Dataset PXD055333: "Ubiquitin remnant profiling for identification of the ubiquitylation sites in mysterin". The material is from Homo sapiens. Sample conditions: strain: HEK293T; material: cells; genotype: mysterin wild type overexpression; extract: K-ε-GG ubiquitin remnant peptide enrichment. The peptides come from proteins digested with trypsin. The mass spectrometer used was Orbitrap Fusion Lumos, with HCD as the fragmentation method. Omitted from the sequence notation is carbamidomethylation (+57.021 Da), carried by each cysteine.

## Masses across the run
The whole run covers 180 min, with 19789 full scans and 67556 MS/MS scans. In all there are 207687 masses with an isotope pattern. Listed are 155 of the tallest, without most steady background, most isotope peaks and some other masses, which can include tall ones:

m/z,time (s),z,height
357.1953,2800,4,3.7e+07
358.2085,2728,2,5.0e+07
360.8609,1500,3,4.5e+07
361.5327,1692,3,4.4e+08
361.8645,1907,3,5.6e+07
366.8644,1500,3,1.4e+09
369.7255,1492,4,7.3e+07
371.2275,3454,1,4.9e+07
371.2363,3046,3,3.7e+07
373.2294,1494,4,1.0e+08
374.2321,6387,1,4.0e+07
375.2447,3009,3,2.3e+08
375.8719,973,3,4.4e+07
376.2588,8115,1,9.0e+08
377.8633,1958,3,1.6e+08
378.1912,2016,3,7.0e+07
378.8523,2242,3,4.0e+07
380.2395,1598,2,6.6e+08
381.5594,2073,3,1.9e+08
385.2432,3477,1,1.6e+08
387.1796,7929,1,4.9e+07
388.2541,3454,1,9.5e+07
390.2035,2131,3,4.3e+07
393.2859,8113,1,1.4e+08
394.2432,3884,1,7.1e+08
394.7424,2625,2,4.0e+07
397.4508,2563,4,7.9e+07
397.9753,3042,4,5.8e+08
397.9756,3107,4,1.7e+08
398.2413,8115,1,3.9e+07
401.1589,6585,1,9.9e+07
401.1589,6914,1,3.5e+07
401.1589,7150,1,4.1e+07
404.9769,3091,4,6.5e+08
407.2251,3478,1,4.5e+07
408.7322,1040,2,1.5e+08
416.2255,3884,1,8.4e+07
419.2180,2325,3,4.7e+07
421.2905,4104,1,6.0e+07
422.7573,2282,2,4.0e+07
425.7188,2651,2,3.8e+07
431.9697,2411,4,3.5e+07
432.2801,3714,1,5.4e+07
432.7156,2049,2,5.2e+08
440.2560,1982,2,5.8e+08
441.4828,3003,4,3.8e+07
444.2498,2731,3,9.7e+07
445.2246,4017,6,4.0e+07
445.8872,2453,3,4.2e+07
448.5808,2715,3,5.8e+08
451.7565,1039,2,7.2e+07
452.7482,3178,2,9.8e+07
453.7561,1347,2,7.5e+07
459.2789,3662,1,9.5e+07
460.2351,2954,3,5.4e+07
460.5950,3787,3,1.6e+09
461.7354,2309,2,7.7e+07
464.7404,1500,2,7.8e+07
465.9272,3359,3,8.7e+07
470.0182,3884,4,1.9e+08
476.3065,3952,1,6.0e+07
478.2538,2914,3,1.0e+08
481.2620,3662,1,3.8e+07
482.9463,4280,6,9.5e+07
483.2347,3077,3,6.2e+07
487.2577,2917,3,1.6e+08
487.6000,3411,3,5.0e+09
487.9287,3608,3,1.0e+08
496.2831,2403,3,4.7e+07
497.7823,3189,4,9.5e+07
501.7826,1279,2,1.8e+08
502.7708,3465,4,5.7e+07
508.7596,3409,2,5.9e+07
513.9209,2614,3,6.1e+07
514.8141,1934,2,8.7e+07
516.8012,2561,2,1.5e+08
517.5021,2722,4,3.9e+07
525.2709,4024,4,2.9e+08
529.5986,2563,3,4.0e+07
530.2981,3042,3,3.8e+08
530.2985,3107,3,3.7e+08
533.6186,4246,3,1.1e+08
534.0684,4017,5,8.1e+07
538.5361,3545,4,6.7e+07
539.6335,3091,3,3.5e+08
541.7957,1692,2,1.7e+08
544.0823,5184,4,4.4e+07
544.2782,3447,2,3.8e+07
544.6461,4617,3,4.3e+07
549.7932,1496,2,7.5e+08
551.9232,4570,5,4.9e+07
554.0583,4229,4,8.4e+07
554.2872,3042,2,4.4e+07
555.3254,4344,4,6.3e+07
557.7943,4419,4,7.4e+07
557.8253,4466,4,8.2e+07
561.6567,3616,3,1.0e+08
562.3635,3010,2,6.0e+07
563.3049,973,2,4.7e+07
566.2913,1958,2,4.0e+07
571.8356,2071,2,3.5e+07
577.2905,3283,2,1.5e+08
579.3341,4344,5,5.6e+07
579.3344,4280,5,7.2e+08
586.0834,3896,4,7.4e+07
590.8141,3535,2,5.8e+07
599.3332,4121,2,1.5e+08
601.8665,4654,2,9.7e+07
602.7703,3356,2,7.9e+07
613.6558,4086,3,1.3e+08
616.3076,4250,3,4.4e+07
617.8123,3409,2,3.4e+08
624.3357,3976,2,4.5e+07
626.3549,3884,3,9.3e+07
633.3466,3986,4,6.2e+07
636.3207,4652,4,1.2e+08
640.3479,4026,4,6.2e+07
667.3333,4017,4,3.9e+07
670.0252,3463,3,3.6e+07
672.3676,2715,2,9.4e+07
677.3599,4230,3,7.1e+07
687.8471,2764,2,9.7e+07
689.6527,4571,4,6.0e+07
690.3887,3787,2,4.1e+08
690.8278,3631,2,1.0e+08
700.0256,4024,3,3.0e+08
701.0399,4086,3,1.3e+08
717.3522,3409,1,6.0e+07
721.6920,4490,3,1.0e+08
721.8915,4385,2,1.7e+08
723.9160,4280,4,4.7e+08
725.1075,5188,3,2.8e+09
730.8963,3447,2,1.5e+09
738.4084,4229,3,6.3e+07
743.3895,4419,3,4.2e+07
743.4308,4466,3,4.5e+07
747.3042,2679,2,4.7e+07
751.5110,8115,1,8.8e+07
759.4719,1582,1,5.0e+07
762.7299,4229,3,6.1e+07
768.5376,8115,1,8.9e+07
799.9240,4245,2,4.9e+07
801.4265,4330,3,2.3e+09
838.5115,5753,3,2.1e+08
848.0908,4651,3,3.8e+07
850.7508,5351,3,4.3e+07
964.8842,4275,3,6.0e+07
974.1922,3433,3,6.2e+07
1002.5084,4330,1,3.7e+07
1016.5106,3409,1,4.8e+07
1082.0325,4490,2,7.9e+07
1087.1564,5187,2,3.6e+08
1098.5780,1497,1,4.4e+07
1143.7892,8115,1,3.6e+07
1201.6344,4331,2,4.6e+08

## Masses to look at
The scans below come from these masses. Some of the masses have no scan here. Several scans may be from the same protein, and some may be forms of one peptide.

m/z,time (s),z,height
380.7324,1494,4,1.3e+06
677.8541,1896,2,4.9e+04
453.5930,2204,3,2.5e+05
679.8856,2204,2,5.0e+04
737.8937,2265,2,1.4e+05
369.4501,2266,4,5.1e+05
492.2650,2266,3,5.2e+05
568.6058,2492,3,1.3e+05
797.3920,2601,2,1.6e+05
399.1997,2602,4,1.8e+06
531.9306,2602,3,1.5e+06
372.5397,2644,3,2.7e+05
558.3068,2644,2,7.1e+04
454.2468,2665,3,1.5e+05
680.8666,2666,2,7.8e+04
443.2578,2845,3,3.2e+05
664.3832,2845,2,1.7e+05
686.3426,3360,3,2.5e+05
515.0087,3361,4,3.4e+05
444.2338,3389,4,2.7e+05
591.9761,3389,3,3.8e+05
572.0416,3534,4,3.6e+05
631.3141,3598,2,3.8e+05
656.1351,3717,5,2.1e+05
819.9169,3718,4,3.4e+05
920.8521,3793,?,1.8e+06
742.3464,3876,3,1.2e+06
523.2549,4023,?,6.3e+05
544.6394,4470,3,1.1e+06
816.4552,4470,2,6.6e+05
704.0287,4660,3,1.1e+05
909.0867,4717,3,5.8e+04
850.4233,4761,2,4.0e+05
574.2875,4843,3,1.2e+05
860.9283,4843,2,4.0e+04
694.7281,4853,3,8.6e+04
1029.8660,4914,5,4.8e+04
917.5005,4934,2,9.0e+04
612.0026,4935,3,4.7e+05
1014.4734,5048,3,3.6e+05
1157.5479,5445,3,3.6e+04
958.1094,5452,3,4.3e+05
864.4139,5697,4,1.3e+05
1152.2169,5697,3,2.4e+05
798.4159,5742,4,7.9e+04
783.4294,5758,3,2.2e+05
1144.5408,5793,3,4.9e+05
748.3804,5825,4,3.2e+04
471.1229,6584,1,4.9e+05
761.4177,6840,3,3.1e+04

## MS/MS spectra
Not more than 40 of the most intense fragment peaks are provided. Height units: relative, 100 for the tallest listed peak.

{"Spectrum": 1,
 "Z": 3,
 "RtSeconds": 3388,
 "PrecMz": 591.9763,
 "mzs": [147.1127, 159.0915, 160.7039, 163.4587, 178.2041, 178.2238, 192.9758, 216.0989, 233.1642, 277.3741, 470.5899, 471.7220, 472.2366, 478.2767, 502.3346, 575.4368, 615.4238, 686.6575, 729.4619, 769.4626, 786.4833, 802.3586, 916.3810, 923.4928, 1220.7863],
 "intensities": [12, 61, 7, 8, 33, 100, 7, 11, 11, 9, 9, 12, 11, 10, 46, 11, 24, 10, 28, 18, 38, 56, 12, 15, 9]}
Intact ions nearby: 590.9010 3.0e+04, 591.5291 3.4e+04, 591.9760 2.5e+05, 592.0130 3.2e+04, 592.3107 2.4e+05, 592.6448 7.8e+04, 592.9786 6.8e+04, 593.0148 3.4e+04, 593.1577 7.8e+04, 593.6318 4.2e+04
Peak assignments: 147.1127 y1 +K; 502.3346 y3 +K(+114.04)I; 615.4238 y4 +I; 729.4619 y5 +N; 786.4833 y6 +G; 216.0989 b3 +GGT; 802.3586 b8; 769.4626 y6-NH3; 478.2767 y7-NH3++; 472.2366 internal-LKDD; 159.0915 immonium W
Sequences that fit: {"GGTLKDDDWGNIK(+114.04)IK": "99%"}
From: Ubiquitin carboxyl-terminal hydrolase 14 (USP14, P54578)

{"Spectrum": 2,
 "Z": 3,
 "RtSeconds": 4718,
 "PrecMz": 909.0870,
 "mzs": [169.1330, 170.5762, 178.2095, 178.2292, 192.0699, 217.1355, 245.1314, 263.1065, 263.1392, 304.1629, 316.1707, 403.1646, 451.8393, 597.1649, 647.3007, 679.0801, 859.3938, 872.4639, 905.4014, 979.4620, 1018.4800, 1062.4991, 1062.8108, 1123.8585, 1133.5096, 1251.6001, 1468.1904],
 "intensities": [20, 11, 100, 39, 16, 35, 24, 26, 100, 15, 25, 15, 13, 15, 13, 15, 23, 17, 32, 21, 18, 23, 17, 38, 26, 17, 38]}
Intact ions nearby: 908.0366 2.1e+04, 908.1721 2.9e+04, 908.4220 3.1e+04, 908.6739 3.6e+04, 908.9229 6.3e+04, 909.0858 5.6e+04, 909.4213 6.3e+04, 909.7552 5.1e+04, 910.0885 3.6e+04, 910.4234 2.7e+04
Peak assignments: 304.1629 y2 +ER; 905.4014 y6; 1018.4800 y7 +I; 1133.5096 y8 +D; 859.3938 y13++; 245.1314 b2 +LM; 316.1707 b3 +A; 647.3007 b6 +AME; 217.1355 a2; 403.1646 internal-AAME
Sequences that fit: {"LMAAMEIFTAQQQEDIK(+114.04)DEDER": "90%"}
From: FAS-associated factor 1 (FAF1, Q9UNN5)

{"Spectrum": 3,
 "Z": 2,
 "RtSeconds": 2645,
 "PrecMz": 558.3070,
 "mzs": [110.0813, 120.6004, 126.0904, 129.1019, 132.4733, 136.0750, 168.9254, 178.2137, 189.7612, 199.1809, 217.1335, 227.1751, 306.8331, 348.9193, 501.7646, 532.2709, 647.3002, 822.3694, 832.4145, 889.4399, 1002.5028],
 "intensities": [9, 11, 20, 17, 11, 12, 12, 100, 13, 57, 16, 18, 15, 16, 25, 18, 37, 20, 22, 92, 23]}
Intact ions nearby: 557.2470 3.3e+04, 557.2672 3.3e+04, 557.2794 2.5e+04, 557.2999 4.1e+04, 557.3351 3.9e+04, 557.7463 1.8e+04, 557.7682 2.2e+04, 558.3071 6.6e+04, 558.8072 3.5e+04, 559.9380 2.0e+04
Peak assignments: 532.2709 y4; 647.3002 y5 +D; 889.4399 y6 +K(+114.04); 501.7646 y7++ +I; 227.1751 b2 +LI; 199.1809 a2
Sequences that fit: {"LIK(+114.04)DDIER": "99%"}
From: Pyridoxal-dependent decarboxylase domain-containing protein 1 (PDXDC1, Q6P996) (or a close relative)

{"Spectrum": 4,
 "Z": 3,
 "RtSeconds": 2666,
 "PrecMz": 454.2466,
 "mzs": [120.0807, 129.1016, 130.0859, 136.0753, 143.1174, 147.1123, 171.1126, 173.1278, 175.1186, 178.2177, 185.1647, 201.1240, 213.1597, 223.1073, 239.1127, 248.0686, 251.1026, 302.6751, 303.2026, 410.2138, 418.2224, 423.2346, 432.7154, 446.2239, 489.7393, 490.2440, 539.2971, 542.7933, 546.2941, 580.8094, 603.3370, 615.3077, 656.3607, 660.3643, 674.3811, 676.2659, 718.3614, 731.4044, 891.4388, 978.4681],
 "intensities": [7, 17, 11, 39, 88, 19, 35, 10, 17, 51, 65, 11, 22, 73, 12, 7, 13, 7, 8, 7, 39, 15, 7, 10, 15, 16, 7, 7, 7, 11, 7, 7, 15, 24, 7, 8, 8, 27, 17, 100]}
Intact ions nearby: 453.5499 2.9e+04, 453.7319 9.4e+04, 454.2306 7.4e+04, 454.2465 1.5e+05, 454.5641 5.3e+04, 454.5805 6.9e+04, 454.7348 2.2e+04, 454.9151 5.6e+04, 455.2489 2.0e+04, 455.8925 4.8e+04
Peak assignments: 147.1123 y1 +K; 303.2026 y3 +GV; 418.2224 y4 +D; 660.3643 y5 +K(+114.04); 731.4044 y6 +A; 891.4388 y7 +C; 446.2239 y7++; 978.4681 y8 +S; 489.7393 y8++; 171.1126 b2 +AV; 129.1016 y1-H2O; 130.0859 y1-NH3; 143.1174 a2; 173.1278 internal-IS-CO; 185.1647 internal-VI-CO; 201.1240 internal-IS; 213.1597 internal-VI; 248.0686 internal-SC; 490.2440 y8++ iso1
Sequences that fit: {"AVVISCAK(+114.04)DGVK": "99%"}
From: Proliferating cell nuclear antigen (PCNA, P12004)

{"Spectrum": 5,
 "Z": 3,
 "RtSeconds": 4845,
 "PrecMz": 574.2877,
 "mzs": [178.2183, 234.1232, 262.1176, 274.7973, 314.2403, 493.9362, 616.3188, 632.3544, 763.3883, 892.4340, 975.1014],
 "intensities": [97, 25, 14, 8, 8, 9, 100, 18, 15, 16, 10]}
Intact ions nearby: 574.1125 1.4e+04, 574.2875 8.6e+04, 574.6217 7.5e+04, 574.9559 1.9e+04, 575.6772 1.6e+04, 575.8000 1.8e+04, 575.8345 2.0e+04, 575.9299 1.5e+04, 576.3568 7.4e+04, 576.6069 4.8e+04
Peak assignments: 632.3544 y5; 763.3883 y6 +M; 892.4340 y7 +E; 616.3188 y9++ +PK(+114.04); 262.1176 b2 +NF; 234.1232 a2
Sequences that fit: {"NFDIPK(+114.04)EMTGIWR": "90%"}
From: Chloride intracellular channel protein 4 (CLIC4, Q9Y696)

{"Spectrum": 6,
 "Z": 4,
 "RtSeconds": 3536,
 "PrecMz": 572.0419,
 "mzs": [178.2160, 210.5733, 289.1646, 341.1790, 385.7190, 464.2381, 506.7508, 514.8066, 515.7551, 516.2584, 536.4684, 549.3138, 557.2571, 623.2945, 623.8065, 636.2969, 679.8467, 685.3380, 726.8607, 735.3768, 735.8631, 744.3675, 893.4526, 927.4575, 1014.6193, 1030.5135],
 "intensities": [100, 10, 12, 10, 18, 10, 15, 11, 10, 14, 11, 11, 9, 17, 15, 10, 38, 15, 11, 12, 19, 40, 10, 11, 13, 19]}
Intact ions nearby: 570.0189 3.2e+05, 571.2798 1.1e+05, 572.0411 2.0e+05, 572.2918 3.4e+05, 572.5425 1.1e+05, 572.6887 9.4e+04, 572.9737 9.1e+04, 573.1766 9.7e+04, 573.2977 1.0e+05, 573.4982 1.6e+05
Peak assignments: 289.1646 y2 +NR; 549.3138 y4 +FI; 893.4526 y7 +SQE; 1030.5135 y8 +H; 515.7551 y8++; 623.2945 y10++ +SQ; 679.8467 y11++ +I; 744.3675 y12++ +E; 685.3380 b5; 927.4575 b7 +LE; 464.2381 b7++; 506.7508 y8-H2O++; 735.8631 y12-NH3++
Sequences that fit: {"K(+114.04)HTGFLEISQHSQEFINR": "90%"}
From: tRNA methyltransferase 10 homolog C (TRMT10C, Q7L0Y3)

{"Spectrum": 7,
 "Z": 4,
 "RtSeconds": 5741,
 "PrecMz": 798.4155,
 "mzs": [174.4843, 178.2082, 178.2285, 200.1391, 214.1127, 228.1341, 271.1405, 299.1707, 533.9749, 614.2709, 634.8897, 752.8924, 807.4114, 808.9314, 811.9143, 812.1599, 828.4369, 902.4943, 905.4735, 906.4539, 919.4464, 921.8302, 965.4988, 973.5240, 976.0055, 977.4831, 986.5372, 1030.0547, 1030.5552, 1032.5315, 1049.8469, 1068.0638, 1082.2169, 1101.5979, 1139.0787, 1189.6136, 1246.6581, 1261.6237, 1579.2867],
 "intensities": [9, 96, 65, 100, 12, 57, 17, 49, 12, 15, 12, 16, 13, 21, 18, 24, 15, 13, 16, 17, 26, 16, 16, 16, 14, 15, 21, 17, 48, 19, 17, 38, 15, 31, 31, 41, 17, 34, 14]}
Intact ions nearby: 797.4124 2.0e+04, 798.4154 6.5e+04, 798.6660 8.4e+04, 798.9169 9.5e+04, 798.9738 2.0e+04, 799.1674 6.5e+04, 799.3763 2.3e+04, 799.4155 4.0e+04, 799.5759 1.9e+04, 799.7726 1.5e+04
Peak assignments: none made
Sequences that fit: unidentified

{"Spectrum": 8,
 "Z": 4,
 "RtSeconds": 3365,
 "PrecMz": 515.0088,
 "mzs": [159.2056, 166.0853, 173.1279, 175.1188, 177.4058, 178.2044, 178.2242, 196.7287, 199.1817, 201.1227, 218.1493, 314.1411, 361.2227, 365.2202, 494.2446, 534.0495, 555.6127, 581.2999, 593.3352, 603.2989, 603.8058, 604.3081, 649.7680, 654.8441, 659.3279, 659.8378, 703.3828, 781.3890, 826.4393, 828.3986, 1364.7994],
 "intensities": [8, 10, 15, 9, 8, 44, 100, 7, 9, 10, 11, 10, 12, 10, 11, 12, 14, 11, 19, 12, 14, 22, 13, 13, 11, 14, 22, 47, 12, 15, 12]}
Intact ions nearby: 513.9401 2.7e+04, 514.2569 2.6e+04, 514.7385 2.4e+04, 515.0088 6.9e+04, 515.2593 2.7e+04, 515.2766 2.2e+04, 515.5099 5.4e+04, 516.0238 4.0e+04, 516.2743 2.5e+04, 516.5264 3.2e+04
Peak assignments: 218.1493 y2 +AK; 365.2202 y3 +F; 593.3352 y5 +DI; 781.3890 y7 +GM; 201.1227 b2 +LS; 603.2989 b10++; 173.1279 a2; 603.8058 b10++ iso1
Sequences that fit: {"LSPK(+114.04)HPESNTAGMDIFAK": "90%"}
From: Chloride intracellular channel protein 4 (CLIC4, Q9Y696)

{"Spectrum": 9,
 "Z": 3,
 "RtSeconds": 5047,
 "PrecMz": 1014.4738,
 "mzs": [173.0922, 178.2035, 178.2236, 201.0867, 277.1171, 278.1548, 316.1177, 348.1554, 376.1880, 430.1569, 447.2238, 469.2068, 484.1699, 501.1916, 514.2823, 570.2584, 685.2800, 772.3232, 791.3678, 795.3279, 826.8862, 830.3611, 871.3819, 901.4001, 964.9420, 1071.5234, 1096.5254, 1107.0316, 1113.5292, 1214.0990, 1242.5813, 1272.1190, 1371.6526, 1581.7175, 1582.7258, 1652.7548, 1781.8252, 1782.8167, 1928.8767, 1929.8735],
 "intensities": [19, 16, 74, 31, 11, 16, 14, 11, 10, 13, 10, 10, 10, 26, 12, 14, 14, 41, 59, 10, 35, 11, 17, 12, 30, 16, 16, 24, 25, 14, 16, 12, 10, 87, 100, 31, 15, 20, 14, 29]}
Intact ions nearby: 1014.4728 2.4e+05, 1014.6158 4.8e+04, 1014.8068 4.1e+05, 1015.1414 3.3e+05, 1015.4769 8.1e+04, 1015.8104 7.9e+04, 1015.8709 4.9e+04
Peak assignments: 278.1548 y2 +MK; 570.2584 y4 +YE; 685.2800 y5 +D; 772.3232 y6 +S; 871.3819 y7 +V; 1242.5813 y9 +EK(+114.04); 1581.7175 y12 +PNQ; 791.3678 y12++; 1652.7548 y13 +A; 826.8862 y13++; 1781.8252 y14 +E; 964.9420 y15++ +F; 201.0867 b2 +AE; 316.1177 b3 +D; 430.1569 b4 +N; 501.1916 b5 +A; 830.3611 b8 +DTL; 901.4001 b9 +A; 1113.5292 b11 +LV; 1928.8767 b18; 277.1171 y4-NH3++; 484.1699 b5-NH3; 1096.5254 b11-NH3; 1371.6526 b13-H2O; 1782.8167 b17-NH3; 173.0922 a2; 348.1554 internal-FEA; 376.1880 internal-VFE; 447.2238 internal-VFEA; 469.2068 internal-PNQE; 1582.7258 y12 iso1; 1929.8735 b18 iso1
Sequences that fit: {"AEDNADTLALVFEAPNQEK(+114.04)VSDYEMK": "99%"}
From: Proliferating cell nuclear antigen (PCNA, P12004)

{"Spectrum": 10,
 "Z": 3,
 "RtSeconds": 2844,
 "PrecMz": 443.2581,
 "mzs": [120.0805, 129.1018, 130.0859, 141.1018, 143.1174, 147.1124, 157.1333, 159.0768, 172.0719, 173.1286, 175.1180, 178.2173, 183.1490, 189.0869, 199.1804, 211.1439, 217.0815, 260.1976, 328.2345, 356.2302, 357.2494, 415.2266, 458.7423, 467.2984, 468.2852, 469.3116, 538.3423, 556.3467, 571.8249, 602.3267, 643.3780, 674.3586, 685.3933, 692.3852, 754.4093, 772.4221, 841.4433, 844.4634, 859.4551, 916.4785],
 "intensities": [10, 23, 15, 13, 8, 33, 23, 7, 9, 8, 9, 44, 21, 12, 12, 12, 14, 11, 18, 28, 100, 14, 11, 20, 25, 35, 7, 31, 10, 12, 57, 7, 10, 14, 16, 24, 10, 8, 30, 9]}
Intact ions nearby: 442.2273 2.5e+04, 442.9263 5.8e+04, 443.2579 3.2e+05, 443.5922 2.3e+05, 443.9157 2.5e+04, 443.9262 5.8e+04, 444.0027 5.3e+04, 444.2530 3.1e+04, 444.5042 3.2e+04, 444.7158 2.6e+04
Peak assignments: 147.1124 y1 +K; 260.1976 y2 +L; 357.2494 y3 +P; 643.3780 y6 +SAQ; 859.4551 y8 +SE; 356.2302 b2 +K(+114.04)L; 469.3116 b3 +L; 556.3467 b4 +S; 685.3933 b5 +E; 772.4221 b6 +S; 129.1018 y1-H2O; 130.0859 y1-NH3; 467.2984 y4-H2O; 468.2852 y4-NH3; 841.4433 y8-H2O; 754.4093 b6-H2O; 328.2345 a2; 159.0768 internal-SA; 183.1490 internal-PL-CO; 189.0869 internal-SE-CO; 211.1439 internal-PL; 217.0815 internal-SE
Sequences that fit: {"K(+114.04)LLSESAQPLK": "99%"}
From: Thioredoxin-related transmembrane protein 1 (TMX1, Q9H3N1)

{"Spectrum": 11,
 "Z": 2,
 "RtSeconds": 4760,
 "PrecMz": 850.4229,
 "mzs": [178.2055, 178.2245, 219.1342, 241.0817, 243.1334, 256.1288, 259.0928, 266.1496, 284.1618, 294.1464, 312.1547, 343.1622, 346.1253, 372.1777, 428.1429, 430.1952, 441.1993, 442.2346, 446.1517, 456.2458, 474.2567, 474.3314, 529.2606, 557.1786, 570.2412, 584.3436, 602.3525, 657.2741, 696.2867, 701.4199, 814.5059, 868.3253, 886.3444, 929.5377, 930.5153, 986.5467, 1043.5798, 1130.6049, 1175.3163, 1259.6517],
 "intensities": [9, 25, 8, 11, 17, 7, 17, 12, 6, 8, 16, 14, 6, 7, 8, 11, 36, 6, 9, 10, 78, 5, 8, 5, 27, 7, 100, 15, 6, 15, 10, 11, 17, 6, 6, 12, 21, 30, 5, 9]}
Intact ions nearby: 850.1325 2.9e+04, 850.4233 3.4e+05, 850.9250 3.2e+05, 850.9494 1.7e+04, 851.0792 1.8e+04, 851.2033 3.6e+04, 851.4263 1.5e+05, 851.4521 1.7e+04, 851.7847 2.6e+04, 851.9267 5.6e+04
Peak assignments: 441.1993 y4; 570.2412 y5 +E; 657.2741 y6 +S; 1043.5798 b9; 1130.6049 b10 +S; 1259.6517 b11 +E
Sequences that fit: {"K(+114.04)VTLSALDTSESSFT": "50%", "another sequence or form": "50%"}
From: Anoctamin-10 (ANO10, Q9NW15), if the peptide is right

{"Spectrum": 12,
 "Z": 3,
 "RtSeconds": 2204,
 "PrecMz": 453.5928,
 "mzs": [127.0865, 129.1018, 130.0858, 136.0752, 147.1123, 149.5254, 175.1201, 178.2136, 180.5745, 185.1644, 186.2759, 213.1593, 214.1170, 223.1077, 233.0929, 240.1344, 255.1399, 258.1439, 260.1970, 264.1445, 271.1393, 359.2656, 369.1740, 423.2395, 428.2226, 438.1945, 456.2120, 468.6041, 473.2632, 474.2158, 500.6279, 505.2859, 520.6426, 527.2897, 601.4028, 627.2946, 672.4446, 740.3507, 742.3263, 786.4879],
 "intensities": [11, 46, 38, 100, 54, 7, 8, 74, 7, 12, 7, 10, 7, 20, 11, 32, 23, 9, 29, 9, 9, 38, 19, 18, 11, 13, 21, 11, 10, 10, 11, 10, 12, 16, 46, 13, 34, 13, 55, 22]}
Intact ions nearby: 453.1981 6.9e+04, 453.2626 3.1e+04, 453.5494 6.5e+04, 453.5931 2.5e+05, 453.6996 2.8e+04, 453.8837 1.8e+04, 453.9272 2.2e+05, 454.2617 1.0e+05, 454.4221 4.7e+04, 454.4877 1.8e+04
Peak assignments: 147.1123 y1 +K; 260.1970 y2 +L; 359.2656 y3 +V; 601.4028 y4 +K(+114.04); 672.4446 y5 +A; 786.4879 y6 +N; 258.1439 b2 +EK; 474.2158 b4 +ES; 129.1018 y1-H2O; 130.0858 y1-NH3; 240.1344 b2-H2O; 369.1740 b3-H2O; 456.2120 b4-H2O; 740.3507 b7-H2O; 185.1644 internal-VL-CO; 213.1593 internal-VL; 214.1170 internal-VN; 428.2226 internal-NAK(+114.04); 527.2897 internal-VNAK(+114.04)
Sequences that fit: {"EKESVNAK(+114.04)VLK": "99%"}
From: Ubiquitin carboxyl-terminal hydrolase 14 (USP14, P54578)

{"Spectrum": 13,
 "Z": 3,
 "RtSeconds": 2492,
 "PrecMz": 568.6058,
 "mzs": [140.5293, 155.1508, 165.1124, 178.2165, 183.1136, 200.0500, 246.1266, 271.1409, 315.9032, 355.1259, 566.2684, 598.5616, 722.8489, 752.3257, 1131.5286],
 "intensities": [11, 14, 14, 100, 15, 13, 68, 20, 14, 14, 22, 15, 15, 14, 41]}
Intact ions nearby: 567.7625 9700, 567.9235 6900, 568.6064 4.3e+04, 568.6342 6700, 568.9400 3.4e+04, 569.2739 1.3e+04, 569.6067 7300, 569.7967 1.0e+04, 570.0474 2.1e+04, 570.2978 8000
Peak assignments: 246.1266 y4++; 1131.5286 y11; 566.2684 y11++
Sequences that fit: {"CIGK(+114.04)PGGSLDNSEQK": "60%", "another sequence or form": "40%"}
From: Mitochondrial import inner membrane translocase subunit Tim13 (TIMM13, Q9Y5L4), if the peptide is right

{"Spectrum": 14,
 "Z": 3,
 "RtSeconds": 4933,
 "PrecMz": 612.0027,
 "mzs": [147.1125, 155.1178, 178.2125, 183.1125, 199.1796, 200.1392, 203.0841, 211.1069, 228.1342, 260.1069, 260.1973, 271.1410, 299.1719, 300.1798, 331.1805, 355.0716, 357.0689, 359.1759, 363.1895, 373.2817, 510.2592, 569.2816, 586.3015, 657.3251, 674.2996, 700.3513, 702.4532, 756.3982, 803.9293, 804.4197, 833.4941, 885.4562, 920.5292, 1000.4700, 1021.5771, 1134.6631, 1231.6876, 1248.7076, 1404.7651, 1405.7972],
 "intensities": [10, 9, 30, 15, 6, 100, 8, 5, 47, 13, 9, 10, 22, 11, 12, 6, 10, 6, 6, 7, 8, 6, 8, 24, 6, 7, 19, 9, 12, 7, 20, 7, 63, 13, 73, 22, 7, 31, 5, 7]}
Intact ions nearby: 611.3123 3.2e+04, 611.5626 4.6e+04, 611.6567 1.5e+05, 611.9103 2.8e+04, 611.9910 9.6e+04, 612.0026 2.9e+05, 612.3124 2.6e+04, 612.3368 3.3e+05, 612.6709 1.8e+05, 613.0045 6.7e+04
Peak assignments: 147.1125 y1 +K; 260.1973 y2 +L; 373.2817 y3 +I; 702.4532 y5 +SK(+114.04); 833.4941 y6 +M; 920.5292 y7 +S; 1021.5771 y8 +T; 1134.6631 y9 +L; 1248.7076 y10 +N; 1404.7651 y12 +GV; 803.9293 y14++ +AM; 228.1342 b2 +NL; 299.1719 b3 +A; 586.3015 b6 +MGV; 700.3513 b7 +N; 1231.6876 y10-NH3; 211.1069 b2-NH3; 569.2816 b6-NH3; 200.1392 a2; 203.0841 internal-AM; 260.1069 internal-AMG; 271.1410 internal-GVN; 359.1759 internal-AMGV
Sequences that fit: {"NLAMGVNLTSMSK(+114.04)ILK": "99%"}
From: Proliferating cell nuclear antigen (PCNA, P12004)

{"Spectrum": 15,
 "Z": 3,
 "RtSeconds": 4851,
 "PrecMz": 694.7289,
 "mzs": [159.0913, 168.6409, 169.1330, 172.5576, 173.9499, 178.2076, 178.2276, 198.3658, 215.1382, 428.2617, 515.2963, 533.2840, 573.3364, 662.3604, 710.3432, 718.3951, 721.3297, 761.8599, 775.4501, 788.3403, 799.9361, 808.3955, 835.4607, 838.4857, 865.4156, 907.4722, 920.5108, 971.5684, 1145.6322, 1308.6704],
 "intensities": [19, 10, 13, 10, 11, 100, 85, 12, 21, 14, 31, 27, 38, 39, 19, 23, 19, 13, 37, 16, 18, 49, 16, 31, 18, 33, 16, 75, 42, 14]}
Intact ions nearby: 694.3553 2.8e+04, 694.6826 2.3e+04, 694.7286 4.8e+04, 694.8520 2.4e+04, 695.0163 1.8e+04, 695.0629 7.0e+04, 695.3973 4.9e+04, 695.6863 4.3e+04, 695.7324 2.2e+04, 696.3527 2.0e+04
Peak assignments: 428.2617 y4; 515.2963 y5 +S; 662.3604 y6 +F; 775.4501 y7 +L; 971.5684 y9 +PV; 1145.6322 y11 +SS; 835.4607 y17++; 920.5108 y19++ +GL; 838.4857 b8
Sequences that fit: {"K(+114.04)GLPLGSAVSSPVLFSPVGR": "90%"}
From: Nuclear pore complex protein Nup133 (NUP133, Q8WUM0)

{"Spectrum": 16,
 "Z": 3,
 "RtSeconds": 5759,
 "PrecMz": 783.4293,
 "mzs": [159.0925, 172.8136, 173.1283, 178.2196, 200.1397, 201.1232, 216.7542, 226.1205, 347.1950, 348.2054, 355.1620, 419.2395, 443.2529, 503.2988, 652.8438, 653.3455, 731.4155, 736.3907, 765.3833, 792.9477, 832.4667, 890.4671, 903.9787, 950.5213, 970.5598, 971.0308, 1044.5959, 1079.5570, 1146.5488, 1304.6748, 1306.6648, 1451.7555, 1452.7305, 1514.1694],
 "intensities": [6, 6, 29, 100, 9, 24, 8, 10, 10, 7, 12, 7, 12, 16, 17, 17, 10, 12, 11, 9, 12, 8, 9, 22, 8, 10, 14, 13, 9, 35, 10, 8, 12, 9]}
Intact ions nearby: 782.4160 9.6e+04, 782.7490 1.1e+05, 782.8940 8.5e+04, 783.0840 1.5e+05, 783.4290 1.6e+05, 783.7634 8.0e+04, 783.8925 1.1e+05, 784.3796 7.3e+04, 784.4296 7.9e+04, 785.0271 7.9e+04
Peak assignments: 347.1950 y3 +AKE; 736.3907 y6 +FLE; 950.5213 y8 +TL; 1079.5570 y9 +E; 1304.6748 y11 +PQ; 652.8438 y11++; 1451.7555 y12 +F; 903.9787 y14++ +K(+114.04)L; 201.1232 b2 +SL; 443.2529 b4 +LE; 1044.5959 b8; 173.1283 a2; 200.1397 internal-AK; 226.1205 internal-PQ; 355.1620 internal-PQE; 503.2988 internal-K(+114.04)LF; 653.3455 y11++ iso1
Sequences that fit: {"SLLEVK(+114.04)LFPQETLFLEAKE": "99%"}
From: FAS-associated factor 1 (FAF1, Q9UNN5)

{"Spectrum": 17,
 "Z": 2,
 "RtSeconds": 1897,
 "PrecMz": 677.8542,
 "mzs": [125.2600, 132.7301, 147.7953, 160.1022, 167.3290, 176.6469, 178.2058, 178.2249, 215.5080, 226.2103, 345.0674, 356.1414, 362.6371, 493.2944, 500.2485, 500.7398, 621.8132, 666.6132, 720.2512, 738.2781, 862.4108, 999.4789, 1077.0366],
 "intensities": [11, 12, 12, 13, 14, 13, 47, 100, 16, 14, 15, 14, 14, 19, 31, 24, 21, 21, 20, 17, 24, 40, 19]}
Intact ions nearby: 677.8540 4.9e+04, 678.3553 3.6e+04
Peak assignments: 862.4108 y7; 999.4789 y8 +H; 500.2485 y8++; 493.2944 b3 +IK(+114.04)H
Sequences that fit: {"IK(+114.04)HACQLSQR": "60%", "another sequence or form": "40%"}
From: Pyridoxal-dependent decarboxylase domain-containing protein 1 (PDXDC1, Q6P996), if the peptide is right

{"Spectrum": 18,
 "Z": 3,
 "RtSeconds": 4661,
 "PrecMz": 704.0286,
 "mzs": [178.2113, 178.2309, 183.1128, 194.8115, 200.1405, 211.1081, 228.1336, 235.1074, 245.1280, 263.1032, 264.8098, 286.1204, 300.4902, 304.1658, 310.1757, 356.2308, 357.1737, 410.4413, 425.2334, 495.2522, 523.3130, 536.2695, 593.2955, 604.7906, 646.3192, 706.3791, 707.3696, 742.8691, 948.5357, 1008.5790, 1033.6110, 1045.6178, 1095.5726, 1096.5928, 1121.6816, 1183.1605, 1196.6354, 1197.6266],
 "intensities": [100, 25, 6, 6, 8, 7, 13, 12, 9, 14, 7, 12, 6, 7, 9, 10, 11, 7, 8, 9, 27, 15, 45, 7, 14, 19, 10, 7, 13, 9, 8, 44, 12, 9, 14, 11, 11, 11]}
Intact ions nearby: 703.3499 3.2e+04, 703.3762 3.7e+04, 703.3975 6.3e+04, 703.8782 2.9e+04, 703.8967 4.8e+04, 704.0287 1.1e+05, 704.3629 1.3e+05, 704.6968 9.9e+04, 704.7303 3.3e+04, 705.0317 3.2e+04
Peak assignments: 310.1757 y2 +YK; 536.2695 y4 +PE; 593.2955 y5 +G; 706.3791 y6 +I; 1095.5726 y8 +FK(+114.04); 1196.6354 y9 +T; 228.1336 b2 +LN; 357.1737 b3 +E; 211.1081 b2-NH3; 200.1405 a2
Sequences that fit: {"LNELESDLTFK(+114.04)IGPEYK": "99%"}
From: Pyridoxal-dependent decarboxylase domain-containing protein 1 (PDXDC1, Q6P996)

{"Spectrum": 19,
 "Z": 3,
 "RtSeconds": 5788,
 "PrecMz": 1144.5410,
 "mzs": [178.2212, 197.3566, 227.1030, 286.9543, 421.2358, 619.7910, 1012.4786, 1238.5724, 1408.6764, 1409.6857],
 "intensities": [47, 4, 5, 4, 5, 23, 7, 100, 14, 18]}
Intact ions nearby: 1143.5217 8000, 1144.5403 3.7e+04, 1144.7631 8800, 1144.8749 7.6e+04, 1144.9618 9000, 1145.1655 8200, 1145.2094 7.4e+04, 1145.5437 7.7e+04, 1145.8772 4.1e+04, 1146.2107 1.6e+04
Peak assignments: 1012.4786 y8; 1238.5724 y10 +PE; 619.7910 y10++; 1408.6764 y12 +GI; 227.1030 internal-PE; 1409.6857 y12 iso1
Sequences that fit: {"VSDYEMK(+114.04)LMDLDVEQLGIPEQEYSCVVK": "60%", "another sequence or form": "40%"}
From: Proliferating cell nuclear antigen (PCNA, P12004), if the peptide is right

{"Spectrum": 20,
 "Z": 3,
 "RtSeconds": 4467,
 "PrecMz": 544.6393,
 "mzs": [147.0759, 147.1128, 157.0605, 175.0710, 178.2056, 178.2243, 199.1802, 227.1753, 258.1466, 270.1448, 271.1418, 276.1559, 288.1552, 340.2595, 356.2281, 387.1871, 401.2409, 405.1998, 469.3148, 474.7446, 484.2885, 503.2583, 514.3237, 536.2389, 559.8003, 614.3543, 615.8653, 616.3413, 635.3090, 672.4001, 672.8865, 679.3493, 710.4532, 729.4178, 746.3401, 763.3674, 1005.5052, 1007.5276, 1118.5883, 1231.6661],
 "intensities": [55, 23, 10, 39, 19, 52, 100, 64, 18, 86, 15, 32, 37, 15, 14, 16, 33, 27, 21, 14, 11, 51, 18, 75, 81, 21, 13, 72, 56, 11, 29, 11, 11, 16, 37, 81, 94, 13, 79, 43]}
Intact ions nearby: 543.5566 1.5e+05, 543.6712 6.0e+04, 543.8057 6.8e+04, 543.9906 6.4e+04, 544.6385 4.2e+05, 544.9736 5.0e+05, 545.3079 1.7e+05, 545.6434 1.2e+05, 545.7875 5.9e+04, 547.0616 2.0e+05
Peak assignments: 147.1128 y1 +K; 276.1559 y2 +E; 405.1998 y3 +E; 536.2389 y4 +M; 635.3090 y5 +V; 763.3674 y6 +Q; 1005.5052 y7 +K(+114.04); 503.2583 y7++; 1118.5883 y8 +L; 559.8003 y8++; 1231.6661 y9 +I; 616.3413 y9++; 672.8865 y10++ +I; 729.4178 y11++ +L; 175.0710 b2 +SS; 288.1552 b3 +L; 401.2409 b4 +I; 514.3237 b5 +I; 614.3543 b10++; 258.1466 y2-H2O; 387.1871 y3-H2O; 746.3401 y6-NH3; 157.0605 b2-H2O; 270.1448 b3-H2O; 147.0759 a2; 199.1802 internal-LI-CO; 227.1753 internal-LI; 340.2595 internal-LII; 356.2281 internal-LK(+114.04); 469.3148 internal-ILK(+114.04); 484.2885 internal-LK(+114.04)Q
Sequences that fit: {"SSLIILK(+114.04)QVMEEK": "99%"}
From: Proteasome subunit alpha type-5 (PSMA5, P28066)

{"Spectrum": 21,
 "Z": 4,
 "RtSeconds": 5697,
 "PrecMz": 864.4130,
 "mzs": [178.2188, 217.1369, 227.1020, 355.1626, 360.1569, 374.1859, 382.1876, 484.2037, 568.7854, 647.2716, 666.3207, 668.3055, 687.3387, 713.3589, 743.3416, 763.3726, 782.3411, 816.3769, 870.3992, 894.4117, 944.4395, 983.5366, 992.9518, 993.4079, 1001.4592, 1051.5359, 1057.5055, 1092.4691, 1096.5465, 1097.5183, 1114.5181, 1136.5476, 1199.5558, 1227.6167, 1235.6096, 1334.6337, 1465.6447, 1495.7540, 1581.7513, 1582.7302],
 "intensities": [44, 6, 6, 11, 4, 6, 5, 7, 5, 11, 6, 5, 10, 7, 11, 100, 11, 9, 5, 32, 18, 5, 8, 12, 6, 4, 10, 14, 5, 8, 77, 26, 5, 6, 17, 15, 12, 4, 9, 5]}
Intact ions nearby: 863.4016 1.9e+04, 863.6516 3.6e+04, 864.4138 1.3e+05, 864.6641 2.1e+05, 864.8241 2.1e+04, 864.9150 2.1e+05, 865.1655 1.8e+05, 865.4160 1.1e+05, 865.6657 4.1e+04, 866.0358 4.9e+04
Peak assignments: 666.3207 y6; 763.3726 y7 +P; 382.1876 y7++; 894.4117 y8 +M; 1136.5476 y9 +K(+114.04); 568.7854 y9++; 1235.6096 y10 +V; 1001.4592 y16++; 1114.5181 y18++ +PE; 743.3416 y18+++; 1199.5558 y20++ +GI; 360.1569 b3 +LMD; 687.3387 b6 +LDV; 816.3769 b7 +E; 944.4395 b8 +Q; 1057.5055 b9 +L; 1227.6167 b11 +GI; 1581.7513 b14 +PEQ; 992.9518 y16-NH3++; 1096.5465 b10-H2O; 1097.5183 b10-NH3; 217.1369 a2; 227.1020 internal-PE; 355.1626 internal-PEQ; 374.1859 internal-K(+114.04)M; 484.2037 internal-PEQE
Sequences that fit: {"LMDLDVEQLGIPEQEYSCVVK(+114.04)MPSGEFAR": "90%"}
From: Proliferating cell nuclear antigen (PCNA, P12004)

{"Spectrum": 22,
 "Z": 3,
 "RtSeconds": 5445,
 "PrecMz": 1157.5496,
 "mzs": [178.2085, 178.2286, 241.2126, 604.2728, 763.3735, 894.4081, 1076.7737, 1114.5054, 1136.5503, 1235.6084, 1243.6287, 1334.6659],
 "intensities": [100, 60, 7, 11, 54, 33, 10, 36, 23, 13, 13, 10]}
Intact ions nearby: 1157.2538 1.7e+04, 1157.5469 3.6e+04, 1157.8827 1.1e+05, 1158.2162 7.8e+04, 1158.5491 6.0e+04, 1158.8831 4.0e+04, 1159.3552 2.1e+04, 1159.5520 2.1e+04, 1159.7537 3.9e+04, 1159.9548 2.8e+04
Against scan 21, this peptide measures about 16.00 Da heavier. Recurring here: that scan's y7, y8, y9, y10 and y18++. Moved by the same mass: that scan's b11 to 1243.6287.
Peak assignments: 763.3735 y7; 894.4081 y8 +M; 1136.5503 y9 +K(+114.04); 1235.6084 y10 +V; 1334.6659 y11 +V; 1114.5054 y18++; 604.2728 b5; 1243.6287 b11
Sequences that fit: {"LM(+15.99)DLDVEQLGIPEQEYSCVVK(+114.04)MPSGEFAR": "90%"}
From: Proliferating cell nuclear antigen (PCNA, P12004)

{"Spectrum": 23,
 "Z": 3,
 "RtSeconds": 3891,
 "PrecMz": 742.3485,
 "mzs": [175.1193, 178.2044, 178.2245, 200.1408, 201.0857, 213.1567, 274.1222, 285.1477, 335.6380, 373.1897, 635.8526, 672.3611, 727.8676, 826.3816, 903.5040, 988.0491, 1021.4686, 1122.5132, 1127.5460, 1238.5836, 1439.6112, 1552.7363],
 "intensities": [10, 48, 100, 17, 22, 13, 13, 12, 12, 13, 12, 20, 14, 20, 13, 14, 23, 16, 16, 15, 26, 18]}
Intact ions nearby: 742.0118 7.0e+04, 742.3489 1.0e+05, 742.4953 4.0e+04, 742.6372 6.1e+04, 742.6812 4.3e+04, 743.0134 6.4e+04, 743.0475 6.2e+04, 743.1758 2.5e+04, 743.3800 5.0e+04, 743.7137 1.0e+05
Peak assignments: none made
Sequences that fit: no confident match

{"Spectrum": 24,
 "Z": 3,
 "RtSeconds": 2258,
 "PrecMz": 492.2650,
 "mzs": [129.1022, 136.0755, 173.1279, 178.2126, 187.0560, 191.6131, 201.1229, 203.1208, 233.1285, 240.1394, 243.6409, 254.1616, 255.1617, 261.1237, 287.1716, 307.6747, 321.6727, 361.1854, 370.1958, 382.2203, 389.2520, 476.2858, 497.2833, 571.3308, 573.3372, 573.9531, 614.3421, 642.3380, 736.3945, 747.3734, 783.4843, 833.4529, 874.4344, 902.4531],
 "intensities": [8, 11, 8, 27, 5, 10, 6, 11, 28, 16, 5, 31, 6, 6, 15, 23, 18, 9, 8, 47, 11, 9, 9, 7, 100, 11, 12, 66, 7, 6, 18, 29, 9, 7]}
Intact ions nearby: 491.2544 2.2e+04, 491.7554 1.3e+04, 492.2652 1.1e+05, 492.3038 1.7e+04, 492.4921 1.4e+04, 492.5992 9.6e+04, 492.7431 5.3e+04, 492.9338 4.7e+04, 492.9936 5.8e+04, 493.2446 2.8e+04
Peak assignments: 389.2520 y2 +K(+114.04)K; 476.2858 y3 +S; 573.3372 y4 +P; 287.1716 y4++; 736.3945 y5 +Y; 833.4529 y6 +P; 254.1616 b2 +RP; 382.2203 b3 +Q; 191.6131 b3++; 240.1394 b4++ +P; 642.3380 b5 +Y; 321.6727 b5++; 370.1958 b6++ +P; 902.4531 b7 +Y; 129.1022 y1-H2O; 614.3421 a5; 233.1285 internal-PY-CO; 261.1237 internal-PY; 136.0755 immonium Y
Sequences that fit: {"RPQPYPYPSK(+114.04)K": "95%"}
From: Thioredoxin-related transmembrane protein 1 (TMX1, Q9H3N1)

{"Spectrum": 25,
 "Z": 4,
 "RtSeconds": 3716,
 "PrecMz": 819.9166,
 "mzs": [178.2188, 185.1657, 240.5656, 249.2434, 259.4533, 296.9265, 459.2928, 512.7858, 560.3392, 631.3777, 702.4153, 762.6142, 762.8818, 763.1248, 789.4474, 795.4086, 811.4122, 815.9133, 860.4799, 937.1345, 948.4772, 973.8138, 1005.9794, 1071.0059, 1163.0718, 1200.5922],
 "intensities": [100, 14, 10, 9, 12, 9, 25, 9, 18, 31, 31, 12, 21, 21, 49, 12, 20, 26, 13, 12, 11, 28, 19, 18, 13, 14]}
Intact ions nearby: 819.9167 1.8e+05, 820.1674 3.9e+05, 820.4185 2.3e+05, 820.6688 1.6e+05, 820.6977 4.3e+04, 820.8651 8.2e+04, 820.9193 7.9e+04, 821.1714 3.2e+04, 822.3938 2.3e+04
Peak assignments: 459.2928 y4; 560.3392 y5 +T; 631.3777 y6 +A; 702.4153 y7 +A; 789.4474 y8 +S; 860.4799 y9 +A; 1005.9794 y20++; 512.7858 b8++; 185.1657 a2
Sequences that fit: {"VLQQK(+114.04)LEAIEDDSVKETDSSSASAATPSKK": "85%", "another sequence or form": "15%"}
From: Ubiquitin carboxyl-terminal hydrolase 14 (USP14, P54578)

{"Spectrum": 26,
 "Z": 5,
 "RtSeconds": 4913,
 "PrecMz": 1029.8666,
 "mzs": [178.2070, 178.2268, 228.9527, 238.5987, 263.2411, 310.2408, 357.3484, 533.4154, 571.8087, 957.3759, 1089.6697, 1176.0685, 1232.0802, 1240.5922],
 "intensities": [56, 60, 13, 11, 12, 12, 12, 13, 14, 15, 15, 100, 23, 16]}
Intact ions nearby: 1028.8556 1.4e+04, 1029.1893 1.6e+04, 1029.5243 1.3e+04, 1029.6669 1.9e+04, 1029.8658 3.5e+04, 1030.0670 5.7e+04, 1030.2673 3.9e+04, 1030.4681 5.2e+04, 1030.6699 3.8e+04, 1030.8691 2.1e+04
Peak assignments: none made
Sequences that fit: no peptide assigned

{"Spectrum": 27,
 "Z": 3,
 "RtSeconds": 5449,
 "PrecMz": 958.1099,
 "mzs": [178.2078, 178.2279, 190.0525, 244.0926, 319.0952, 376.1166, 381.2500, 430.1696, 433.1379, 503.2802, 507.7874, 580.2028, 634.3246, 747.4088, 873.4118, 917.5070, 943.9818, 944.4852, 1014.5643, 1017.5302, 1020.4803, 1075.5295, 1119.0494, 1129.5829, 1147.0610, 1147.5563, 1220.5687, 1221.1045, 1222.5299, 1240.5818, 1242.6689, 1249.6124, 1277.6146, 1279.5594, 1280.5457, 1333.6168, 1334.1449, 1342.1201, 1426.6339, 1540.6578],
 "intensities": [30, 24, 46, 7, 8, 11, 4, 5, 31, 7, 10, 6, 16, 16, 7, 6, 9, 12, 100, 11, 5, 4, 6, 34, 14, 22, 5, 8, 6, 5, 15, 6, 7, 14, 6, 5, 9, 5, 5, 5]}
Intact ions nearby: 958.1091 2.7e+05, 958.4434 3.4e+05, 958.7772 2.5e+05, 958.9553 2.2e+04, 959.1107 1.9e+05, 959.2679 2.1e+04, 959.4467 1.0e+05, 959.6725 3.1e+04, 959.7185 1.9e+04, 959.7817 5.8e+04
Peak assignments: 503.2802 y4; 634.3246 y5 +M; 747.4088 y6 +I; 917.5070 y8 +GL; 1014.5643 y9 +P; 507.7874 y9++; 1129.5829 y10 +D; 1242.6689 y11 +L; 943.9818 y18++; 1017.5302 y19++ +F; 1147.0610 y22++ +GSD; 1277.6146 y25++ +GGF; 1342.1201 y26++ +E; 190.0525 b1 +(+42.01)-M(+15.99); 319.0952 b2 +E; 376.1166 b3 +G; 433.1379 b4 +G; 580.2028 b5 +F; 1240.5818 y24-NH3++; 1333.6168 y26-NH3++; 244.0926 internal-EGG; 381.2500 internal-PGLI; 944.4852 y18++ iso1; 1147.5563 y22++ iso1
Sequences that fit: {"(+42.01)-M(+15.99)EGGFGSDFGGSGSGK(+114.04)LDPGLIMEQVK": "99%"}
From: Mitochondrial import inner membrane translocase subunit Tim13 (TIMM13, Q9Y5L4)

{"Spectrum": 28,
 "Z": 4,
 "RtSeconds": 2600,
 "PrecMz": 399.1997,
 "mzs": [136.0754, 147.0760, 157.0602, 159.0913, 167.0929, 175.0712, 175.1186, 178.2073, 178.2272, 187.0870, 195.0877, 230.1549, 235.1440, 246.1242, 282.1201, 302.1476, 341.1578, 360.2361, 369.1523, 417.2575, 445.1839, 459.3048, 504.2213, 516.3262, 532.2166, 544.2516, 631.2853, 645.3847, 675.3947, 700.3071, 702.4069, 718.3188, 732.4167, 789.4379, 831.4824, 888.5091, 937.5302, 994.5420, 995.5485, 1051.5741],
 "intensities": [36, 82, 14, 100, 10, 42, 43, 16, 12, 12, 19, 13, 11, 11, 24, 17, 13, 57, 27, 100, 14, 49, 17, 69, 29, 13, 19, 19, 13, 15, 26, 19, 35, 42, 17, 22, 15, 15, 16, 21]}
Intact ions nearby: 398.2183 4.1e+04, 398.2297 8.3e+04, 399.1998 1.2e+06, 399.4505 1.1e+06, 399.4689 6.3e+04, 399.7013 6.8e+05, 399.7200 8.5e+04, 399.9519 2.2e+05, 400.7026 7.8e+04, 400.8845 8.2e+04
Peak assignments: 175.1186 y1 +R; 417.2575 y2 +K(+114.04); 516.3262 y3 +V; 702.4069 y4 +W; 789.4379 y5 +S; 888.5091 y6 +V; 1051.5741 y7 +Y; 175.0712 b2 +SS; 157.0602 b2-H2O; 147.0760 a2; 167.0929 internal-GH-CO; 195.0877 internal-GH; 282.1201 internal-SGH; 369.1523 internal-SSGH; 445.1839 internal-SGHY; 136.0754 immonium Y; 159.0913 immonium W
Sequences that fit: {"SSSSGHYVSWVK(+114.04)R": "99%"}
From: Ubiquitin carboxyl-terminal hydrolase 14 (USP14, P54578)

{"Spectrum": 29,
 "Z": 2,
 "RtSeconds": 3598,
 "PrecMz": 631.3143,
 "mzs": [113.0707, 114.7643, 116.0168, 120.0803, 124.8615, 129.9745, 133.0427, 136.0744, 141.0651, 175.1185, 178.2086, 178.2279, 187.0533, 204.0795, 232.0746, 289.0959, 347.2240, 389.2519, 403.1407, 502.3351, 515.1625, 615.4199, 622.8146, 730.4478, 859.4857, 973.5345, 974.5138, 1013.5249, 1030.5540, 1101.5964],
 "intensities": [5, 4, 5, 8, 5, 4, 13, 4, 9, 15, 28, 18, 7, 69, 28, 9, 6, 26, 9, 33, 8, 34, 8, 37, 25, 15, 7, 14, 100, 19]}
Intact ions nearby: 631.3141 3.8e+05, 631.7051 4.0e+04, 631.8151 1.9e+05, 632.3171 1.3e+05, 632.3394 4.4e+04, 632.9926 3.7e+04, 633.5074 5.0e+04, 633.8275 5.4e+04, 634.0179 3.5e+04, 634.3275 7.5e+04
Peak assignments: 175.1185 y1 +R; 389.2519 y3 +TL; 502.3351 y4 +I; 615.4199 y5 +I; 730.4478 y6 +D; 859.4857 y7 +E; 973.5345 y8 +N; 1030.5540 y9 +G; 1101.5964 y10 +A; 232.0746 b2 +CA; 289.0959 b3 +G; 403.1407 b4 +N; 1013.5249 y9-NH3; 515.1625 b5-NH3; 133.0427 a1; 204.0795 a2
Sequences that fit: {"CAGNEDIITLR": "99%"}
From: Proliferating cell nuclear antigen (PCNA, P12004)

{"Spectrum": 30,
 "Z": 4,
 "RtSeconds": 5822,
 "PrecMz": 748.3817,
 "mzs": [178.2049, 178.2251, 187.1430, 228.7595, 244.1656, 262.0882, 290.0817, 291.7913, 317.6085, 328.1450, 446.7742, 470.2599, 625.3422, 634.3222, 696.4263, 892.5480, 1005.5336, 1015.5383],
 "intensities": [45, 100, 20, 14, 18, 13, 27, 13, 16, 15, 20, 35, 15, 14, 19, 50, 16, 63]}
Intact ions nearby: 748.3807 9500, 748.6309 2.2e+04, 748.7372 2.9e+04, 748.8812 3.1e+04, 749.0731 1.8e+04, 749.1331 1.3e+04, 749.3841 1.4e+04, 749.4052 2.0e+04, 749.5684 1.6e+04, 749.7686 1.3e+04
Peak assignments: 244.1656 y2 +PK; 470.2599 y4 +PE; 696.4263 y6 +LI; 892.5480 y8 +PV; 446.7742 y8++; 290.0817 b2 +CE; 262.0882 a2
Sequences that fit: {"CEMPELVQHK(+114.04)LDDIFEPVLIPEPK": "60%", "another sequence or form": "40%"}
From: Cytoskeleton-associated protein 5 (CKAP5, Q14008), if the peptide is right

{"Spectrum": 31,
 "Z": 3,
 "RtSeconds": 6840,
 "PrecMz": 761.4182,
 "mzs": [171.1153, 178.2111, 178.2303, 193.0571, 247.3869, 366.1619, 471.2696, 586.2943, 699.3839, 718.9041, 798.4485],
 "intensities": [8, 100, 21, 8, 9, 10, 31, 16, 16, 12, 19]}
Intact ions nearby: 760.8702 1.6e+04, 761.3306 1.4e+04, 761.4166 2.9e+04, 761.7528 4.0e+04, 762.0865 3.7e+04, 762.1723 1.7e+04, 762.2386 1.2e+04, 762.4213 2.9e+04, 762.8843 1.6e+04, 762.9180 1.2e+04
Peak assignments: 471.2696 y4; 586.2943 y5 +D; 699.3839 y6 +L; 798.4485 y7 +V
Sequences that fit: {"DPYALDLIDK(+114.04)LLVLDPAQR": "60%", "another sequence or form": "40%"}
From: Cyclin-dependent kinase 9 (CDK9, P50750), if the peptide is right

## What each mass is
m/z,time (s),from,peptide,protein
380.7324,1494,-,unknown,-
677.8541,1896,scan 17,IK(+114.04)HACQLSQR (uncertain),"PDXDC1, if the peptide is right"
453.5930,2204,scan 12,EKESVNAK(+114.04)VLK,USP14
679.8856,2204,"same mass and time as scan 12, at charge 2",EKESVNAK(+114.04)VLK,USP14
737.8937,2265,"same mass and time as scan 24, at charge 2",RPQPYPYPSK(+114.04)K,TMX1
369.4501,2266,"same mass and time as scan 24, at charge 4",RPQPYPYPSK(+114.04)K,TMX1
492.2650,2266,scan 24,RPQPYPYPSK(+114.04)K,TMX1
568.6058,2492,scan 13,CIGK(+114.04)PGGSLDNSEQK (uncertain),"TIMM13, if the peptide is right"
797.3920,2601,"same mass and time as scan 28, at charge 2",SSSSGHYVSWVK(+114.04)R,USP14
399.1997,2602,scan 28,SSSSGHYVSWVK(+114.04)R,USP14
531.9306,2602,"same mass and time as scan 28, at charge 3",SSSSGHYVSWVK(+114.04)R,USP14
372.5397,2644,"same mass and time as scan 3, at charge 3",LIK(+114.04)DDIER,PDXDC1 (or a close relative)
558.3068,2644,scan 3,LIK(+114.04)DDIER,PDXDC1 (or a close relative)
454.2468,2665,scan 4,AVVISCAK(+114.04)DGVK,PCNA
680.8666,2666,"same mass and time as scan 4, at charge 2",AVVISCAK(+114.04)DGVK,PCNA
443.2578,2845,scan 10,K(+114.04)LLSESAQPLK,TMX1
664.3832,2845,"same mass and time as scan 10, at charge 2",K(+114.04)LLSESAQPLK,TMX1
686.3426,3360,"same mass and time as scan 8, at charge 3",LSPK(+114.04)HPESNTAGMDIFAK,CLIC4
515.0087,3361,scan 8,LSPK(+114.04)HPESNTAGMDIFAK,CLIC4
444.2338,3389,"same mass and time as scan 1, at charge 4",GGTLKDDDWGNIK(+114.04)IK,USP14
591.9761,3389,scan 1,GGTLKDDDWGNIK(+114.04)IK,USP14
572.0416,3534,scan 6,K(+114.04)HTGFLEISQHSQEFINR,TRMT10C
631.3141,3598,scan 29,CAGNEDIITLR,PCNA
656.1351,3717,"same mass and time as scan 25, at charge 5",VLQQK(+114.04)LEAIEDDSVKETDSSSASAATPSKK,USP14
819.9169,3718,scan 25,VLQQK(+114.04)LEAIEDDSVKETDSSSASAATPSKK,USP14
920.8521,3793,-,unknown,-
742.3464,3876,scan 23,unknown,-
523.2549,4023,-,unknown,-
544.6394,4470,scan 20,SSLIILK(+114.04)QVMEEK,PSMA5
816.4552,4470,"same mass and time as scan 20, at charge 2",SSLIILK(+114.04)QVMEEK,PSMA5
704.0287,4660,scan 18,LNELESDLTFK(+114.04)IGPEYK,PDXDC1
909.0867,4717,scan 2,LMAAMEIFTAQQQEDIK(+114.04)DEDER,FAF1
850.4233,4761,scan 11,K(+114.04)VTLSALDTSESSFT (only a guess),"ANO10, if the peptide is right"
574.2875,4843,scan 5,NFDIPK(+114.04)EMTGIWR,CLIC4
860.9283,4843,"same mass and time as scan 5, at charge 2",NFDIPK(+114.04)EMTGIWR,CLIC4
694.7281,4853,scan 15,K(+114.04)GLPLGSAVSSPVLFSPVGR,NUP133
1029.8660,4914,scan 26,unknown,-
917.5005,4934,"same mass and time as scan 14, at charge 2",NLAMGVNLTSMSK(+114.04)ILK,PCNA
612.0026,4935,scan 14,NLAMGVNLTSMSK(+114.04)ILK,PCNA
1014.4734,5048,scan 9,AEDNADTLALVFEAPNQEK(+114.04)VSDYEMK,PCNA
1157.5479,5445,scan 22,LM(+15.99)DLDVEQLGIPEQEYSCVVK(+114.04)MPSGEFAR,PCNA
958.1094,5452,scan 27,(+42.01)-M(+15.99)EGGFGSDFGGSGSGK(+114.04)LDPGLIMEQVK,TIMM13
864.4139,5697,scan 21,LMDLDVEQLGIPEQEYSCVVK(+114.04)MPSGEFAR,PCNA
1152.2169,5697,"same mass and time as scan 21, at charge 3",LMDLDVEQLGIPEQEYSCVVK(+114.04)MPSGEFAR,PCNA
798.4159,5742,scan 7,unknown,-
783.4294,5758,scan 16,SLLEVK(+114.04)LFPQETLFLEAKE,FAF1
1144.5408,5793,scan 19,VSDYEMK(+114.04)LMDLDVEQLGIPEQEYSCVVK (uncertain),"PCNA, if the peptide is right"
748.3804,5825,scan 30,CEMPELVQHK(+114.04)LDDIFEPVLIPEPK (uncertain),"CKAP5, if the peptide is right"
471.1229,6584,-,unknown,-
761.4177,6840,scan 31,DPYALDLIDK(+114.04)LLVLDPAQR (uncertain),"CDK9, if the peptide is right"

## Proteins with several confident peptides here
- Scans 1, 12, 25 and 28: 4 peptides of Ubiquitin carboxyl-terminal hydrolase 14 (USP14, P54578). These scans cover residues 50-64, 210-239, 335-345 and 430-442 of its 494 residues.
- Scans 2 and 16: 2 peptides of FAS-associated factor 1 (FAF1, Q9UNN5). These scans cover residues 480-501 and 632-650 of its 650 residues.
- Scans 3 and 18: 2 peptides of Pyridoxal-dependent decarboxylase domain-containing protein 1 (PDXDC1, Q6P996). These scans cover residues 224-231 and 552-568 of its 788 residues. 1 of the peptides could also come from a close relative. Scan 17 may belong here too.
- Scans 4, 9, 14, 21, 22 and 29: 5 peptides of Proliferating cell nuclear antigen (PCNA, P12004). These scans cover residues 65-146 and 157-168 of its 261 residues. Scan 19 may belong here too.
- Scans 5 and 8: 2 peptides of Chloride intracellular channel protein 4 (CLIC4, Q9Y696). These scans cover residues 107-124 and 207-219 of its 253 residues.
- Scans 10 and 24: 2 peptides of Thioredoxin-related transmembrane protein 1 (TMX1, Q9H3N1). These scans cover residues 213-233 of its 280 residues.